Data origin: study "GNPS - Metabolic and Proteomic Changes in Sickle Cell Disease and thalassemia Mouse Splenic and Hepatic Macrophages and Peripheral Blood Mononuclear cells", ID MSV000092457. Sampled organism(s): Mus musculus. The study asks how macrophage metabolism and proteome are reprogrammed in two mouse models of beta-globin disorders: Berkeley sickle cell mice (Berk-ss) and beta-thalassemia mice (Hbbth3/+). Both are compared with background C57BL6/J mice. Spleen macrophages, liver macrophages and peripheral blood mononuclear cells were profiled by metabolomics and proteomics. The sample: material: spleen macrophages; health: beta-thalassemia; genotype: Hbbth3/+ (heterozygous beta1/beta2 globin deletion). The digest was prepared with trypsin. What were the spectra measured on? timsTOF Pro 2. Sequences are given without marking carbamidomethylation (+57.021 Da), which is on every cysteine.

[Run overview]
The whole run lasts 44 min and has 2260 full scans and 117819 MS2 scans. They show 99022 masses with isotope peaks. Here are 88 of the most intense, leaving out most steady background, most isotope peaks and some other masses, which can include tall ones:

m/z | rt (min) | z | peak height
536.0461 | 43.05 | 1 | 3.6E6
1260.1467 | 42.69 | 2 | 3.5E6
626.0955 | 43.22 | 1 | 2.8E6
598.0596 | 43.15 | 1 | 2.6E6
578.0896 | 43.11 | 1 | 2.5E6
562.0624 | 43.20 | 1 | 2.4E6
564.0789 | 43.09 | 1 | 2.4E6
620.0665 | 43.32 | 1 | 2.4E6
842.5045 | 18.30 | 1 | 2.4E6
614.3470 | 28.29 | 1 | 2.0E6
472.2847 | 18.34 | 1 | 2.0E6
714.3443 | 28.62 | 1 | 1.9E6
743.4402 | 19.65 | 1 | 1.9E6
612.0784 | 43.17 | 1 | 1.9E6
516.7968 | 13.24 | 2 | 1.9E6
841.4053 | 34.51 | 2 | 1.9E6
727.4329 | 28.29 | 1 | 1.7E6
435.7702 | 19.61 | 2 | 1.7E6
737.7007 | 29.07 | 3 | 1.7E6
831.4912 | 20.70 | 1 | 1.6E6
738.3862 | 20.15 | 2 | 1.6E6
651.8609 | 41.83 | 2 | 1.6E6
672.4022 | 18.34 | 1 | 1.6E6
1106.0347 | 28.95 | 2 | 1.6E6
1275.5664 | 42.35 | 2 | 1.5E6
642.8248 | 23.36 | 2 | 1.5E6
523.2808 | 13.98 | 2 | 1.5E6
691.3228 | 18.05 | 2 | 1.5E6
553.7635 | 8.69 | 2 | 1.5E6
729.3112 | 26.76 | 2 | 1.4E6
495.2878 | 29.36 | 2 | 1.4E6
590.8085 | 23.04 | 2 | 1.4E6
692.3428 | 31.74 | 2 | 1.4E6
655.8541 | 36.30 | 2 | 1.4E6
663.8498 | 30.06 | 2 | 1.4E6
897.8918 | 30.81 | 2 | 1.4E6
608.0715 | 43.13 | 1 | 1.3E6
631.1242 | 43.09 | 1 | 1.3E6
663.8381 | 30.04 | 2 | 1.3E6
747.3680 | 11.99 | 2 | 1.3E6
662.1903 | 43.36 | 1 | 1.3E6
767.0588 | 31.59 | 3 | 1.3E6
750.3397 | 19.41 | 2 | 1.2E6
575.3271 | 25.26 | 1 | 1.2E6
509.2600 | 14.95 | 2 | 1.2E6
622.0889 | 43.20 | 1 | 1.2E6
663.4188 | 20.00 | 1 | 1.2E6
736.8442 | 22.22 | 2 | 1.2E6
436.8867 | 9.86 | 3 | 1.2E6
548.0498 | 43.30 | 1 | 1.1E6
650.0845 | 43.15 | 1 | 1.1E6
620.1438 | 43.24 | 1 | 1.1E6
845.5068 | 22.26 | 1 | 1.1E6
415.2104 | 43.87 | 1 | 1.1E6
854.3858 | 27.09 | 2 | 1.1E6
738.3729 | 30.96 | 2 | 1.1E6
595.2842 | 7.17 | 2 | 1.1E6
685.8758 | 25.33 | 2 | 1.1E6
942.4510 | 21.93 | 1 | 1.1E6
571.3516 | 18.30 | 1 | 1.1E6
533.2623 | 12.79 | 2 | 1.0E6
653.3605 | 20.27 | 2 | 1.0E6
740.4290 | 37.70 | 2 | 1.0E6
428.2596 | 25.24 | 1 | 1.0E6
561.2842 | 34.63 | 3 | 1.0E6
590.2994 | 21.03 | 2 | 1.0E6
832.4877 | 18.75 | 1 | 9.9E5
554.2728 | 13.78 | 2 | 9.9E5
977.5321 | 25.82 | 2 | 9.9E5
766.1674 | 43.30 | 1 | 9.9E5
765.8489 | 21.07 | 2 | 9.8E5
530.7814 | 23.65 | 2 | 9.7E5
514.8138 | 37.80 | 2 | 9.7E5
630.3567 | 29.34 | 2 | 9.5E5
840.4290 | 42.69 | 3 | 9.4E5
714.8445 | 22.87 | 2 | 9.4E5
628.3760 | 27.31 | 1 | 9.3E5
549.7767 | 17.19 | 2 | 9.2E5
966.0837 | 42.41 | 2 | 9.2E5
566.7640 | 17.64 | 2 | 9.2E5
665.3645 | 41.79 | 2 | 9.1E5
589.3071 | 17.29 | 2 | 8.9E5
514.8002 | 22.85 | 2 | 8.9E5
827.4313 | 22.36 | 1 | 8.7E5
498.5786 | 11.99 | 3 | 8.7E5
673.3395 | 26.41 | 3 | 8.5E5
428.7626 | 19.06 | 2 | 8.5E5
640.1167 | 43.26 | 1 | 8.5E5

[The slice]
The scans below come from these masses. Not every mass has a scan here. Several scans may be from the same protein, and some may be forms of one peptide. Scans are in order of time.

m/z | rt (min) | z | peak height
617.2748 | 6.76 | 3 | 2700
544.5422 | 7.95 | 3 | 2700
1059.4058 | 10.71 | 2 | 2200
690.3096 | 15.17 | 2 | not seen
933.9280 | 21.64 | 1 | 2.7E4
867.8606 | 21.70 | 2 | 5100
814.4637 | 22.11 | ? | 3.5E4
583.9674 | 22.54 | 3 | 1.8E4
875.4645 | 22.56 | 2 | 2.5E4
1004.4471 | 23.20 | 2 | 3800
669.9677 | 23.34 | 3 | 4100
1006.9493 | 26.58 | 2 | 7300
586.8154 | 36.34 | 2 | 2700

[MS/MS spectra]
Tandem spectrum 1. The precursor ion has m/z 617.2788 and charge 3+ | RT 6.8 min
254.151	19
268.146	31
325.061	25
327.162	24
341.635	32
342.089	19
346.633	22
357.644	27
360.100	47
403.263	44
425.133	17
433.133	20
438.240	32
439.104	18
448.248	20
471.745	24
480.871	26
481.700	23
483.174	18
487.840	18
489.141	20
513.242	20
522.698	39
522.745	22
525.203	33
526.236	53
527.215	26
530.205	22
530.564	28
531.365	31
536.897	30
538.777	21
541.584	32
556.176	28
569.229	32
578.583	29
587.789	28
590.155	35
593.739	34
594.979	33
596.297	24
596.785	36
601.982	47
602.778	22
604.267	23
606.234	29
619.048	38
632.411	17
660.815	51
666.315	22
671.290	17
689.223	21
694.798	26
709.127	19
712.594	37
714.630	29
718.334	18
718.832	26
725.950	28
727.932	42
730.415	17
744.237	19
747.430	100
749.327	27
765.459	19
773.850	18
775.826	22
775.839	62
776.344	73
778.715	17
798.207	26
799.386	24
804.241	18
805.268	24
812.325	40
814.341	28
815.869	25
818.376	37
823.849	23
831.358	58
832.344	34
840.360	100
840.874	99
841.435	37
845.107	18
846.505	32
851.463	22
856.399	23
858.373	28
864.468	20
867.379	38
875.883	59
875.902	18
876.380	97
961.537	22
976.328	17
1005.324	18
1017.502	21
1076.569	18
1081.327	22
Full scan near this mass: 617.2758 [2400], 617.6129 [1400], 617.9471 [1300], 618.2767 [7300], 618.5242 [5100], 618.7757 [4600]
Peptide: VAEDDEDDDVDTKKQK
Match confidence: 0.99
From: Prothymosin alpha (Ptma, P26350)
Annotated peaks: {"360.100": "EDD internal", "403.263": "y3", "530.205": "b5", "531.365": "y4", "538.777": "y9++", "587.789": "y10-NH3++", "596.297": "y10++", "632.411": "y5", "660.815": "y11++", "718.334": "y12++", "718.832": "y12++ 13C", "730.415": "y6-NH3", "747.430": "y6", "775.839": "y13++", "776.344": "y13++ 13C", "831.358": "y14-H2O++", "840.360": "y14++", "846.505": "y7", "867.379": "y15-NH3++", "875.883": "y15++", "876.380": "y15++ 13C", "961.537": "y8", "1076.569": "y9"}

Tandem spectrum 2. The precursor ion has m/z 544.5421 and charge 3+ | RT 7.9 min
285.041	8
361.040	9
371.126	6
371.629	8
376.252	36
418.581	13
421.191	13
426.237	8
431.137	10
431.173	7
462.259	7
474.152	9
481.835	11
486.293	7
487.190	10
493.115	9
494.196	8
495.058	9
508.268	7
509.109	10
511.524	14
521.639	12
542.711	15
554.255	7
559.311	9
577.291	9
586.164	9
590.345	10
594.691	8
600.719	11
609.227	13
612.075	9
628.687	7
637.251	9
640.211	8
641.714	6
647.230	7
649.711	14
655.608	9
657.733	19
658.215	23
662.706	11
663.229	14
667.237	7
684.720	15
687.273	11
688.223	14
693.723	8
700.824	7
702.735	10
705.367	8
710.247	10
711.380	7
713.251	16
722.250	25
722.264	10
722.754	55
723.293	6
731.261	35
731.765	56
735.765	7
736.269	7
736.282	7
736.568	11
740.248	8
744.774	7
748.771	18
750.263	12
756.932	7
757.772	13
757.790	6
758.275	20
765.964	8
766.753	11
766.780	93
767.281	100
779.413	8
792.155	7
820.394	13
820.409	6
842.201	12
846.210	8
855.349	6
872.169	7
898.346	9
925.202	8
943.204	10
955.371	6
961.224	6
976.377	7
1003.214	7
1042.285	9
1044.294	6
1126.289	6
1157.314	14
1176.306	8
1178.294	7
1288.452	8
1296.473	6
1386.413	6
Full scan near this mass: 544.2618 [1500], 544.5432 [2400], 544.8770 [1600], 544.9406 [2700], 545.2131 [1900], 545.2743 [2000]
Relative to scan 1, the neutral mass is about 218.21 Da lighter. Moved by the same mass, divided by the ion's charge: scan 1's y10++ to 487.190 (y8++ here), y12++ to 609.227 (y10++ here), y14++ to 731.261 (y12++ here), y15++ to 766.780 (y13++ here).
Peptide: VAEDDEDDDVDTKK with a calcium ion in place of two protons (+37.947 Da) (unlocalised)
Match confidence: 0.90
From: Prothymosin alpha (Ptma, P26350)
Annotated peaks: {"376.252": "y3", "431.137": "AEDD internal", "431.173": "DVDT internal", "487.190": "y8++", "511.524": "y13+++", "542.711": "y9-H2O++", "590.345": "y5", "600.719": "y10-NH3++", "609.227": "y10++", "657.733": "y11-H2O++", "658.215": "y11-NH3++", "705.367": "y6", "722.264": "y12-H2O++", "722.754": "y12-NH3++", "731.261": "y12++", "731.765": "y12++ 13C", "757.772": "y13-H2O++", "758.275": "y13-NH3++", "766.780": "y13++", "767.281": "y13++ 13C", "820.409": "y7", "955.371": "y8-H2O", "1042.285": "b9"}

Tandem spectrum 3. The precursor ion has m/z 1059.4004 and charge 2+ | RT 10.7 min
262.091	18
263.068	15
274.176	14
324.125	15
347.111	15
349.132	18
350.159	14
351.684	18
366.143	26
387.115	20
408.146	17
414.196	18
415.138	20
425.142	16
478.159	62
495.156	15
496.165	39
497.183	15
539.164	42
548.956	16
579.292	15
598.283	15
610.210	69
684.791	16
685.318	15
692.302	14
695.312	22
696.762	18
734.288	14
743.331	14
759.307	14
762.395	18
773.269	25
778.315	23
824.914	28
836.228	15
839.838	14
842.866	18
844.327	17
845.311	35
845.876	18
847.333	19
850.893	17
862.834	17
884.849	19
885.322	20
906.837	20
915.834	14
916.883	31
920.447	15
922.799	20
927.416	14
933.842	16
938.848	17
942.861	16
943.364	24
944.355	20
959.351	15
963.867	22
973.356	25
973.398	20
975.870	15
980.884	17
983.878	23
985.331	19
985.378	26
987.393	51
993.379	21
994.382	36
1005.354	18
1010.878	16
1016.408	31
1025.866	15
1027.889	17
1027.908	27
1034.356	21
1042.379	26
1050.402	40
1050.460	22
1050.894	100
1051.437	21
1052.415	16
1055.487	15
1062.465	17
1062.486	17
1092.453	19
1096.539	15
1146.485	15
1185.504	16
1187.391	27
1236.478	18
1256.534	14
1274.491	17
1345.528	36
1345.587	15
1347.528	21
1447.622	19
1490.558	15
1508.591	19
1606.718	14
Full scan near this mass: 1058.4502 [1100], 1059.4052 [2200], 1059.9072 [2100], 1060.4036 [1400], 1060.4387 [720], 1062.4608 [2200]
Peptide: LSSSHQGM(ox)GDEEAYNM(ox)DTN
Match confidence: 0.99
From: Ubiquitin carboxyl-terminal hydrolase 4 (Usp4, P35123)
Annotated peaks: {"349.132": "y3", "478.159": "y4-H2O", "496.165": "y4", "610.210": "y5", "773.269": "y6", "844.327": "y7", "906.837": "y16-H2O++", "915.834": "y16++", "933.842": "b17-H2O++", "942.861": "b17++", "943.364": "b17++ 13C", "959.351": "y17++", "973.356": "y8", "993.379": "b18++", "1016.408": "b10", "1050.402": "prec-H2O++", "1050.894": "prec-NH3++", "1274.491": "b12", "1345.528": "b13", "1490.558": "b14-H2O", "1508.591": "b14"}

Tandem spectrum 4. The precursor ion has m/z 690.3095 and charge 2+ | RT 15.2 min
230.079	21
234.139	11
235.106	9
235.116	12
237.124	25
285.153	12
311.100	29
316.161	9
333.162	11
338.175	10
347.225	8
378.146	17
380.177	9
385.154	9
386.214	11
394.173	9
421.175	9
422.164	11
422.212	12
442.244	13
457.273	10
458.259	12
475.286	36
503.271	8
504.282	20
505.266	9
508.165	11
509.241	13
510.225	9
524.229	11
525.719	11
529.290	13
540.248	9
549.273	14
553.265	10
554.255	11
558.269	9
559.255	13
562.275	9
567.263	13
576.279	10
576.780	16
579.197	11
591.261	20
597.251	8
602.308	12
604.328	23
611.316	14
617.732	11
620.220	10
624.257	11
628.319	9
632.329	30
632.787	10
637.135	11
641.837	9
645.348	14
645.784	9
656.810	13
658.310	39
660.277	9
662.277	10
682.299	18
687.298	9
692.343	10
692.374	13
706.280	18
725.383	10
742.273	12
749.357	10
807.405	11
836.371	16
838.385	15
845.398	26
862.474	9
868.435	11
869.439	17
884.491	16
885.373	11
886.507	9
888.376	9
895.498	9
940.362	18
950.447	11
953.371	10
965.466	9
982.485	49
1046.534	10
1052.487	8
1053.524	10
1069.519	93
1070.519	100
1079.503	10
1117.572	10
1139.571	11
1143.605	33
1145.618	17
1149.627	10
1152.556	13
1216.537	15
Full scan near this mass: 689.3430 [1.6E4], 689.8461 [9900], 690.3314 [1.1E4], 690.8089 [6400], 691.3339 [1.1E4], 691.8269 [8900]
Peptide: YM(ox)SNTYEQLSK
Match confidence: 0.99
From: Ubiquitin carboxyl-terminal hydrolase 4 (Usp4, P35123)
Annotated peaks: {"347.225": "y3", "457.273": "y4-H2O", "458.259": "y4-NH3", "475.286": "y4", "604.328": "y5", "658.310": "prec-CH4SO++", "868.435": "y7", "965.466": "y8-NH3", "982.485": "y8", "1052.487": "y9-NH3", "1069.519": "y9", "1070.519": "y9 13C", "1216.537": "y10"}

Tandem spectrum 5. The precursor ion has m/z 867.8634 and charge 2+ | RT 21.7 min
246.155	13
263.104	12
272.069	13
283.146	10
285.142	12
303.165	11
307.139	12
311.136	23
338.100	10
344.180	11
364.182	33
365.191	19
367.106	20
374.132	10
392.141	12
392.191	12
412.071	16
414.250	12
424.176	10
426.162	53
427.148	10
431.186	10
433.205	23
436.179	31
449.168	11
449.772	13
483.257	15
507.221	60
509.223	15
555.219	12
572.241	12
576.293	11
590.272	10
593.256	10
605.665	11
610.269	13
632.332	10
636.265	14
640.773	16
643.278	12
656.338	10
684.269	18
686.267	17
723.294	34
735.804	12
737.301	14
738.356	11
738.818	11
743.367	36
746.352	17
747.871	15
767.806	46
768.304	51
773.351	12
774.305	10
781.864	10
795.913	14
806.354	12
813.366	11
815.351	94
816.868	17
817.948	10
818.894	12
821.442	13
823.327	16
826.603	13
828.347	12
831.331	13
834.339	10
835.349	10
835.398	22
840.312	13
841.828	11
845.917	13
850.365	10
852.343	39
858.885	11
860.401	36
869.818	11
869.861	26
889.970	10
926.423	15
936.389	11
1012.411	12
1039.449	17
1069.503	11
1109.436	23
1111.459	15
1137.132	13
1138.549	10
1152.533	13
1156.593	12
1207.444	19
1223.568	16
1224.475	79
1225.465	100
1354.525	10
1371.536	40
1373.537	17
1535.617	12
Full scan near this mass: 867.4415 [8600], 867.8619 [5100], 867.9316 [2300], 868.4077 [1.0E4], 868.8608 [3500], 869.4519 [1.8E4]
Peptide: SLYFDEQESEACEK
Match confidence: 0.99
From: Ubiquitin carboxyl-terminal hydrolase 4 (Usp4, P35123)
Annotated peaks: {"364.182": "b3", "374.132": "FDE-H2O internal", "392.141": "FDE internal", "426.162": "YFD internal", "436.179": "y3", "507.221": "y4", "555.219": "y9++", "636.265": "y5", "686.267": "y11++", "723.294": "y6", "737.301": "b6-H2O", "767.806": "y12++", "768.304": "y12++ 13C", "815.351": "y13-H2O++", "834.339": "y7-H2O", "835.349": "y7-H2O 13C", "852.343": "y7", "1012.411": "b8", "1109.436": "y9", "1207.444": "y10-NH3", "1224.475": "y10", "1354.525": "y11-NH3", "1371.536": "y11"}

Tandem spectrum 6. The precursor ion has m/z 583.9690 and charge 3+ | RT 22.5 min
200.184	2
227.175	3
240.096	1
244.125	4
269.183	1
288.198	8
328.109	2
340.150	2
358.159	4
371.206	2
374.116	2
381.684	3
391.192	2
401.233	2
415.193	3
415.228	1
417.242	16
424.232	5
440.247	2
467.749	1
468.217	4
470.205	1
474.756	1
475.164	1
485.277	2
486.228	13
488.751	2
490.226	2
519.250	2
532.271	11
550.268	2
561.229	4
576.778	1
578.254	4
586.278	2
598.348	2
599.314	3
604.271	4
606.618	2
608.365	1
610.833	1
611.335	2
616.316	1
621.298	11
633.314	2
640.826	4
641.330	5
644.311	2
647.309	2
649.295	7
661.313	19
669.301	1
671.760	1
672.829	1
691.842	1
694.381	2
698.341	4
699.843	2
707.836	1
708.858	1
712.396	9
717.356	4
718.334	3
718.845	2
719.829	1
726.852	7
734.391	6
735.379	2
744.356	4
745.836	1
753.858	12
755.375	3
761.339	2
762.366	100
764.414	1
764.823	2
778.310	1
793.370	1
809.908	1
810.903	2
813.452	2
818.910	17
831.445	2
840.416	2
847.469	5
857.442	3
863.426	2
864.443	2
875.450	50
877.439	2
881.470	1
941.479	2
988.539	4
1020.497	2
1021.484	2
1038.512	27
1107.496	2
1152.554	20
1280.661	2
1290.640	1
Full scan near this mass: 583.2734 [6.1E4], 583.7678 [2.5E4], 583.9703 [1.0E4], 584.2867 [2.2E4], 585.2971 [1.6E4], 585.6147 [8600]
Peptide: ILAGDKNYITEDELR
Match confidence: 0.99
From: Alpha-actinin-1 (Actn1, Q7TPR4)
Annotated peaks: {"227.175": "b2", "288.198": "y2", "340.150": "DEL-H2O internal", "358.159": "DEL internal", "374.116": "EDE internal", "381.684": "y6++", "415.193": "GDKN internal", "417.242": "y3", "475.164": "TEDE internal", "532.271": "y4", "576.778": "y9++", "598.348": "b6", "640.826": "y10++", "641.330": "y10++ 13C", "661.313": "y5", "694.381": "b7-H2O", "698.341": "y11++", "712.396": "b7", "718.334": "y12-NH3++", "726.852": "y12++", "744.356": "y6-H2O", "753.858": "y13-NH3++", "762.366": "y6", "809.908": "y14-H2O++", "818.910": "y14++", "847.469": "a8", "857.442": "b8-H2O", "875.450": "b8", "988.539": "b9", "1020.497": "y8-H2O", "1021.484": "y8-NH3", "1038.512": "y8", "1152.554": "y9", "1280.661": "y10"}

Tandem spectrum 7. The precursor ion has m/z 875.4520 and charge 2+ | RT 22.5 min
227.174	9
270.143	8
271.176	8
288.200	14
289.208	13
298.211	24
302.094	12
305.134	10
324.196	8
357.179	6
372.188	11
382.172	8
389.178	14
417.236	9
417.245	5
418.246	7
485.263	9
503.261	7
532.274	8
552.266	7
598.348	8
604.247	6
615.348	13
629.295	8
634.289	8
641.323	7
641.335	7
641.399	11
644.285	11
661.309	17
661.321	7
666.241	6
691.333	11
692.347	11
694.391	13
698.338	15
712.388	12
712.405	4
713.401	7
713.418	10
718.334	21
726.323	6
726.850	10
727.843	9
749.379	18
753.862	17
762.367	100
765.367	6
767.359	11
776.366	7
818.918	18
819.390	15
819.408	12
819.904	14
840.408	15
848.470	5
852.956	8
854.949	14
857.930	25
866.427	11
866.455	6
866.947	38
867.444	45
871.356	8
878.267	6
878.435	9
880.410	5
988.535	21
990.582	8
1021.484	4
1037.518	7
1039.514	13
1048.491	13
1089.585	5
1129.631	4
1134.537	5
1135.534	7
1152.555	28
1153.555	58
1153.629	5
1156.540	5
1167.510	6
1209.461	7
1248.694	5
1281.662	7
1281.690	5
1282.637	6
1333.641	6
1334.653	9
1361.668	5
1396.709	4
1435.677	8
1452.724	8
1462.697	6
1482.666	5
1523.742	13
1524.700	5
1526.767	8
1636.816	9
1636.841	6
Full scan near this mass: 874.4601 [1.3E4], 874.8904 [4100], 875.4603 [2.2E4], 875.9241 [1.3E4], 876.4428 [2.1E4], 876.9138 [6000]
Same neutral mass as scan 6, at another charge and at about the same time. Recurring here: scan 6's y3, y4, y5, y6, y9, y11++, y12++ and y14++.
Peptide: ILAGDKNYITEDELR
Match confidence: 0.99
From: Alpha-actinin-1 (Actn1, Q7TPR4)
Annotated peaks: {"227.174": "b2", "271.176": "y2-NH3", "288.200": "y2", "298.211": "b3", "372.188": "AGDK internal", "417.245": "y3", "532.274": "y4", "598.348": "b6", "644.285": "y5-NH3", "661.321": "y5", "694.391": "b7-H2O", "698.338": "y11++", "712.405": "b7", "718.334": "y12-NH3++", "726.850": "y12++", "753.862": "y13-NH3++", "762.367": "y6", "818.918": "y14++", "866.455": "prec-H2O++", "866.947": "prec-NH3++", "867.444": "prec-NH3++ 13C", "988.535": "b9", "1021.484": "y8-NH3", "1089.585": "b10", "1134.537": "y9-H2O", "1135.534": "y9-NH3", "1152.555": "y9", "1333.641": "b12", "1334.653": "b12 13C", "1435.677": "y12-NH3", "1452.724": "y12", "1462.697": "b13", "1523.742": "y13", "1636.816": "y14"}

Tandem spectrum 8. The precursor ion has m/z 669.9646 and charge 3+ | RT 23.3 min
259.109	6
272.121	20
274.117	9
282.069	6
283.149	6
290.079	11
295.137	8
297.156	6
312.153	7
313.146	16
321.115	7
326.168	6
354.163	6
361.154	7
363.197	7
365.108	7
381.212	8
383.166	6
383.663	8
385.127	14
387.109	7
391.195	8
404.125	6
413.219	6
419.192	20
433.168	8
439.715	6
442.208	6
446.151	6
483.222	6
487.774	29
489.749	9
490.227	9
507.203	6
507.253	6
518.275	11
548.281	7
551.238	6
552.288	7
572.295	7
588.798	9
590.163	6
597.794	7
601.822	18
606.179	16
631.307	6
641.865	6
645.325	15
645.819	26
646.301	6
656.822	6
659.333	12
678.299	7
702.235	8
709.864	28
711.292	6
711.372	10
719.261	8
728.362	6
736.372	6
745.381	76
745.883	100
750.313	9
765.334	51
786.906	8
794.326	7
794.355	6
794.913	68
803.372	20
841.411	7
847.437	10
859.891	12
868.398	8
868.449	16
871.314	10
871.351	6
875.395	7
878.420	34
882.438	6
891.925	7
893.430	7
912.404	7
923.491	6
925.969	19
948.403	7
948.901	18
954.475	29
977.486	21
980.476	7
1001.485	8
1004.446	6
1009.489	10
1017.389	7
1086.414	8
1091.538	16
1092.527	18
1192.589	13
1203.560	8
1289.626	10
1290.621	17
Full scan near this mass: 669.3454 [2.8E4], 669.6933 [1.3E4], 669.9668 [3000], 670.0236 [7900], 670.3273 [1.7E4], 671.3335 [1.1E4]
Peptide: LCENSDPTNVLSCHFSK
Match confidence: 0.99
From: Ubiquitin carboxyl-terminal hydrolase 4 (Usp4, P35123)
Annotated peaks: {"274.117": "b2", "361.154": "LSC internal", "363.197": "y3-H2O", "381.212": "y3", "383.166": "y6++", "385.127": "SCH internal", "404.125": "CEN internal", "439.715": "y7++", "446.151": "ENSD internal", "518.275": "y4", "645.325": "y11++", "678.299": "y5", "702.235": "b6-NH3", "719.261": "b6", "765.334": "y6", "794.355": "y14-H2O++", "803.372": "y14++", "878.420": "y7", "977.486": "y8", "1004.446": "prec++", "1091.538": "y9", "1192.589": "y10", "1289.626": "y11"}

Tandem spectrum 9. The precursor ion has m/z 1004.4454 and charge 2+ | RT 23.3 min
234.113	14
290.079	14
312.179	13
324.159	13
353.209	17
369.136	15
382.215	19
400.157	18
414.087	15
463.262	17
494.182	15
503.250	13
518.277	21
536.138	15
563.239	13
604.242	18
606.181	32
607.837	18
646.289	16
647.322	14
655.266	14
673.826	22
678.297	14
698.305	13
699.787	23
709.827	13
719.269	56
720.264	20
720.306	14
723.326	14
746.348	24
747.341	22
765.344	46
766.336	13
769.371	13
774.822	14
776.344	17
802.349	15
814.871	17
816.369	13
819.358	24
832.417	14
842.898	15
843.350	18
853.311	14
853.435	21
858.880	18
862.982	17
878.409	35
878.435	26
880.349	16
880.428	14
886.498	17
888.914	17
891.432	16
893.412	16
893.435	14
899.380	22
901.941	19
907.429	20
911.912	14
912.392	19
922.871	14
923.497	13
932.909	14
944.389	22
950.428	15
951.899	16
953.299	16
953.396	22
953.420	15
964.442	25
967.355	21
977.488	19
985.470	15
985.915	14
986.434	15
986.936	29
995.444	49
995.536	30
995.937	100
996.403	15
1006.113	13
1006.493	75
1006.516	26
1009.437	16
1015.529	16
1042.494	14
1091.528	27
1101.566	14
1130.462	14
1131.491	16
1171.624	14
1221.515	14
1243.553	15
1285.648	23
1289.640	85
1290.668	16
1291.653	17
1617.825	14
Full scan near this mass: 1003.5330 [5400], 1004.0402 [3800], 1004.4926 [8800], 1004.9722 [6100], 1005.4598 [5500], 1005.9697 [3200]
Same neutral mass as scan 8, at another charge and at about the same time. Shared peaks include scan 8's b6, y4, y5, y6, y7, y8, y9 and y11.
Peptide: LCENSDPTNVLSCHFSK
Match confidence: 0.99
From: Ubiquitin carboxyl-terminal hydrolase 4 (Usp4, P35123)
Annotated peaks: {"518.277": "y4", "604.242": "b5", "678.297": "y5", "719.269": "b6", "746.348": "y13++", "765.344": "y6", "858.880": "y15-H2O++", "878.409": "y7", "922.871": "b16-NH3++", "977.488": "y8", "995.444": "prec-H2O++", "995.937": "prec-NH3++", "1091.528": "y9", "1130.462": "b10", "1243.553": "b11", "1289.640": "y11"}

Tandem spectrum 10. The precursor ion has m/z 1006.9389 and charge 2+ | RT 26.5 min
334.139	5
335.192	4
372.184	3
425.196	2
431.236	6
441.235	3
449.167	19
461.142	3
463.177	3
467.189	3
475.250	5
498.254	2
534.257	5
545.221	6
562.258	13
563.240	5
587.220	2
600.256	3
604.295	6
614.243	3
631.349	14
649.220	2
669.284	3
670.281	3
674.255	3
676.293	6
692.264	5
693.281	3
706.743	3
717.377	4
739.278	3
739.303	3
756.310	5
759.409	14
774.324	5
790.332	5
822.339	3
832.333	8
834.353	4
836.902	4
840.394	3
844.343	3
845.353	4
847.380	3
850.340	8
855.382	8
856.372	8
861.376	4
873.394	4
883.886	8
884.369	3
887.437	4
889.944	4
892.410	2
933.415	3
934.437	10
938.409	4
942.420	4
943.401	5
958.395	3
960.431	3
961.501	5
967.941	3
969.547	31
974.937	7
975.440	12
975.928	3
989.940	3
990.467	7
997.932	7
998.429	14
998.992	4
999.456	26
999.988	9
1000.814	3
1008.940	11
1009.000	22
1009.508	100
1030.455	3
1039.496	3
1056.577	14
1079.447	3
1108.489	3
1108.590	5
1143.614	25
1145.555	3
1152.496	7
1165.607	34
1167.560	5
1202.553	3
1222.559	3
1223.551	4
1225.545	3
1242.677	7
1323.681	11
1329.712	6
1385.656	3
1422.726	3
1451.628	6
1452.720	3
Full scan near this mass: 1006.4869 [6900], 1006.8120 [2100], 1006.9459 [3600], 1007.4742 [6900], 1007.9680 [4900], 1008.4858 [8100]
Peptide: M(ox)VSDINNAW(diox)GCLEQAEK
Match confidence: 0.90
From: Alpha-actinin-1 (Actn1, Q7TPR4)
Annotated peaks: {"334.139": "b3", "449.167": "b4", "475.250": "y4", "498.254": "b5-CH4SO", "534.257": "a5", "562.258": "b5", "604.295": "y5", "669.284": "y11++", "676.293": "b6", "717.377": "y6", "790.332": "b7", "844.343": "b8-NH3", "861.376": "b8", "883.886": "y15++", "933.415": "y16++", "934.437": "y8", "974.937": "prec-CH4SO++", "975.440": "prec-CH4SO++ 13C", "997.932": "prec-H2O++", "998.429": "prec-NH3++", "1079.447": "b9", "1152.496": "y9", "1223.551": "y10", "1451.628": "y12"}

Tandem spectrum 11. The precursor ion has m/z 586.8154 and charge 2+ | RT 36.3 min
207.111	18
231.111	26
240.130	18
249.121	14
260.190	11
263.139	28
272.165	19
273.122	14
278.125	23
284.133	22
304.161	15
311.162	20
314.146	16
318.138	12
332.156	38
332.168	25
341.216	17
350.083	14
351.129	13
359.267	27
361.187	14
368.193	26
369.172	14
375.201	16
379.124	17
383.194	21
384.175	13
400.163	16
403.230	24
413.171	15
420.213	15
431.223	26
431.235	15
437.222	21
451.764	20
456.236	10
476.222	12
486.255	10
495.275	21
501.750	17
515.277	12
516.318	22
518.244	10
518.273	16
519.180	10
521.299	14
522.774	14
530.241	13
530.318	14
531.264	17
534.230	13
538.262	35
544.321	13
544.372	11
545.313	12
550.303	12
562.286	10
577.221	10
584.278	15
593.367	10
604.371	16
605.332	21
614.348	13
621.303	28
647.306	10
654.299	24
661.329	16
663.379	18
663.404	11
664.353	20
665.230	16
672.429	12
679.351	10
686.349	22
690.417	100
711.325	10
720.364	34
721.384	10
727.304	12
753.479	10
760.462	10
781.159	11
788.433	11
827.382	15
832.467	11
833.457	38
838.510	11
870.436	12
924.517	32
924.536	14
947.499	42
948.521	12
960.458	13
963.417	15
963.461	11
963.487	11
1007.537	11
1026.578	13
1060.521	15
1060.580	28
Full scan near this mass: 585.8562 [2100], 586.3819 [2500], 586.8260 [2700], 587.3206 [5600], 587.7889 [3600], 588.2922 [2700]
Peptide: FTSFPSFVLK
Match confidence: 0.90
From: Leucine-rich repeat serine/threonine-protein kinase 2 (Lrrk2, Q5S006)
Annotated peaks: {"231.111": "b2-H2O", "249.121": "b2", "359.267": "y3", "593.367": "y5", "690.417": "y6", "924.517": "y8", "1007.537": "y9-H2O"}

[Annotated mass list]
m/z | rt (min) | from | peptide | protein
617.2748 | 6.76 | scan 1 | VAEDDEDDDVDTKKQK | Ptma
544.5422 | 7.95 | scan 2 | VAEDDEDDDVDTKK and a calcium ion in place of two protons (+37.947 Da), position not fixed by the fragments | Ptma
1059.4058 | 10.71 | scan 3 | LSSSHQGM(ox)GDEEAYNM(ox)DTN | Usp4
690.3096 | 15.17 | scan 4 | YM(ox)SNTYEQLSK | Usp4
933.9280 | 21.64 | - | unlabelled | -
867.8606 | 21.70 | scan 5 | SLYFDEQESEACEK | Usp4
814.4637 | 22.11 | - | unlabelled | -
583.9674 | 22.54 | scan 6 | ILAGDKNYITEDELR | Actn1
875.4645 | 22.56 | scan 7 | ILAGDKNYITEDELR | Actn1
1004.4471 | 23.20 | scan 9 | LCENSDPTNVLSCHFSK | Usp4
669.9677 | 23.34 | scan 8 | LCENSDPTNVLSCHFSK | Usp4
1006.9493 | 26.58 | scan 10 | M(ox)VSDINNAW(diox)GCLEQAEK | Actn1
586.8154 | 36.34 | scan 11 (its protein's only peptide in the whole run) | FTSFPSFVLK | Lrrk2 (rests on one peptide)

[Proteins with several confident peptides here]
- Scans 1 and 2: 2 peptides of Prothymosin alpha (Ptma, P26350). These scans cover residues 91-106 of its 111 residues.
- Scans 3, 4, 5, 8 and 9: 4 peptides of Ubiquitin carboxyl-terminal hydrolase 4 (Usp4, P35123). These scans cover residues 142-158, 187-197, 747-760 and 944-962 of its 962 residues.
- Scans 6, 7 and 10: 2 peptides of Alpha-actinin-1 (Actn1, Q7TPR4). These scans cover residues 360-376 and 835-849 of its 892 residues.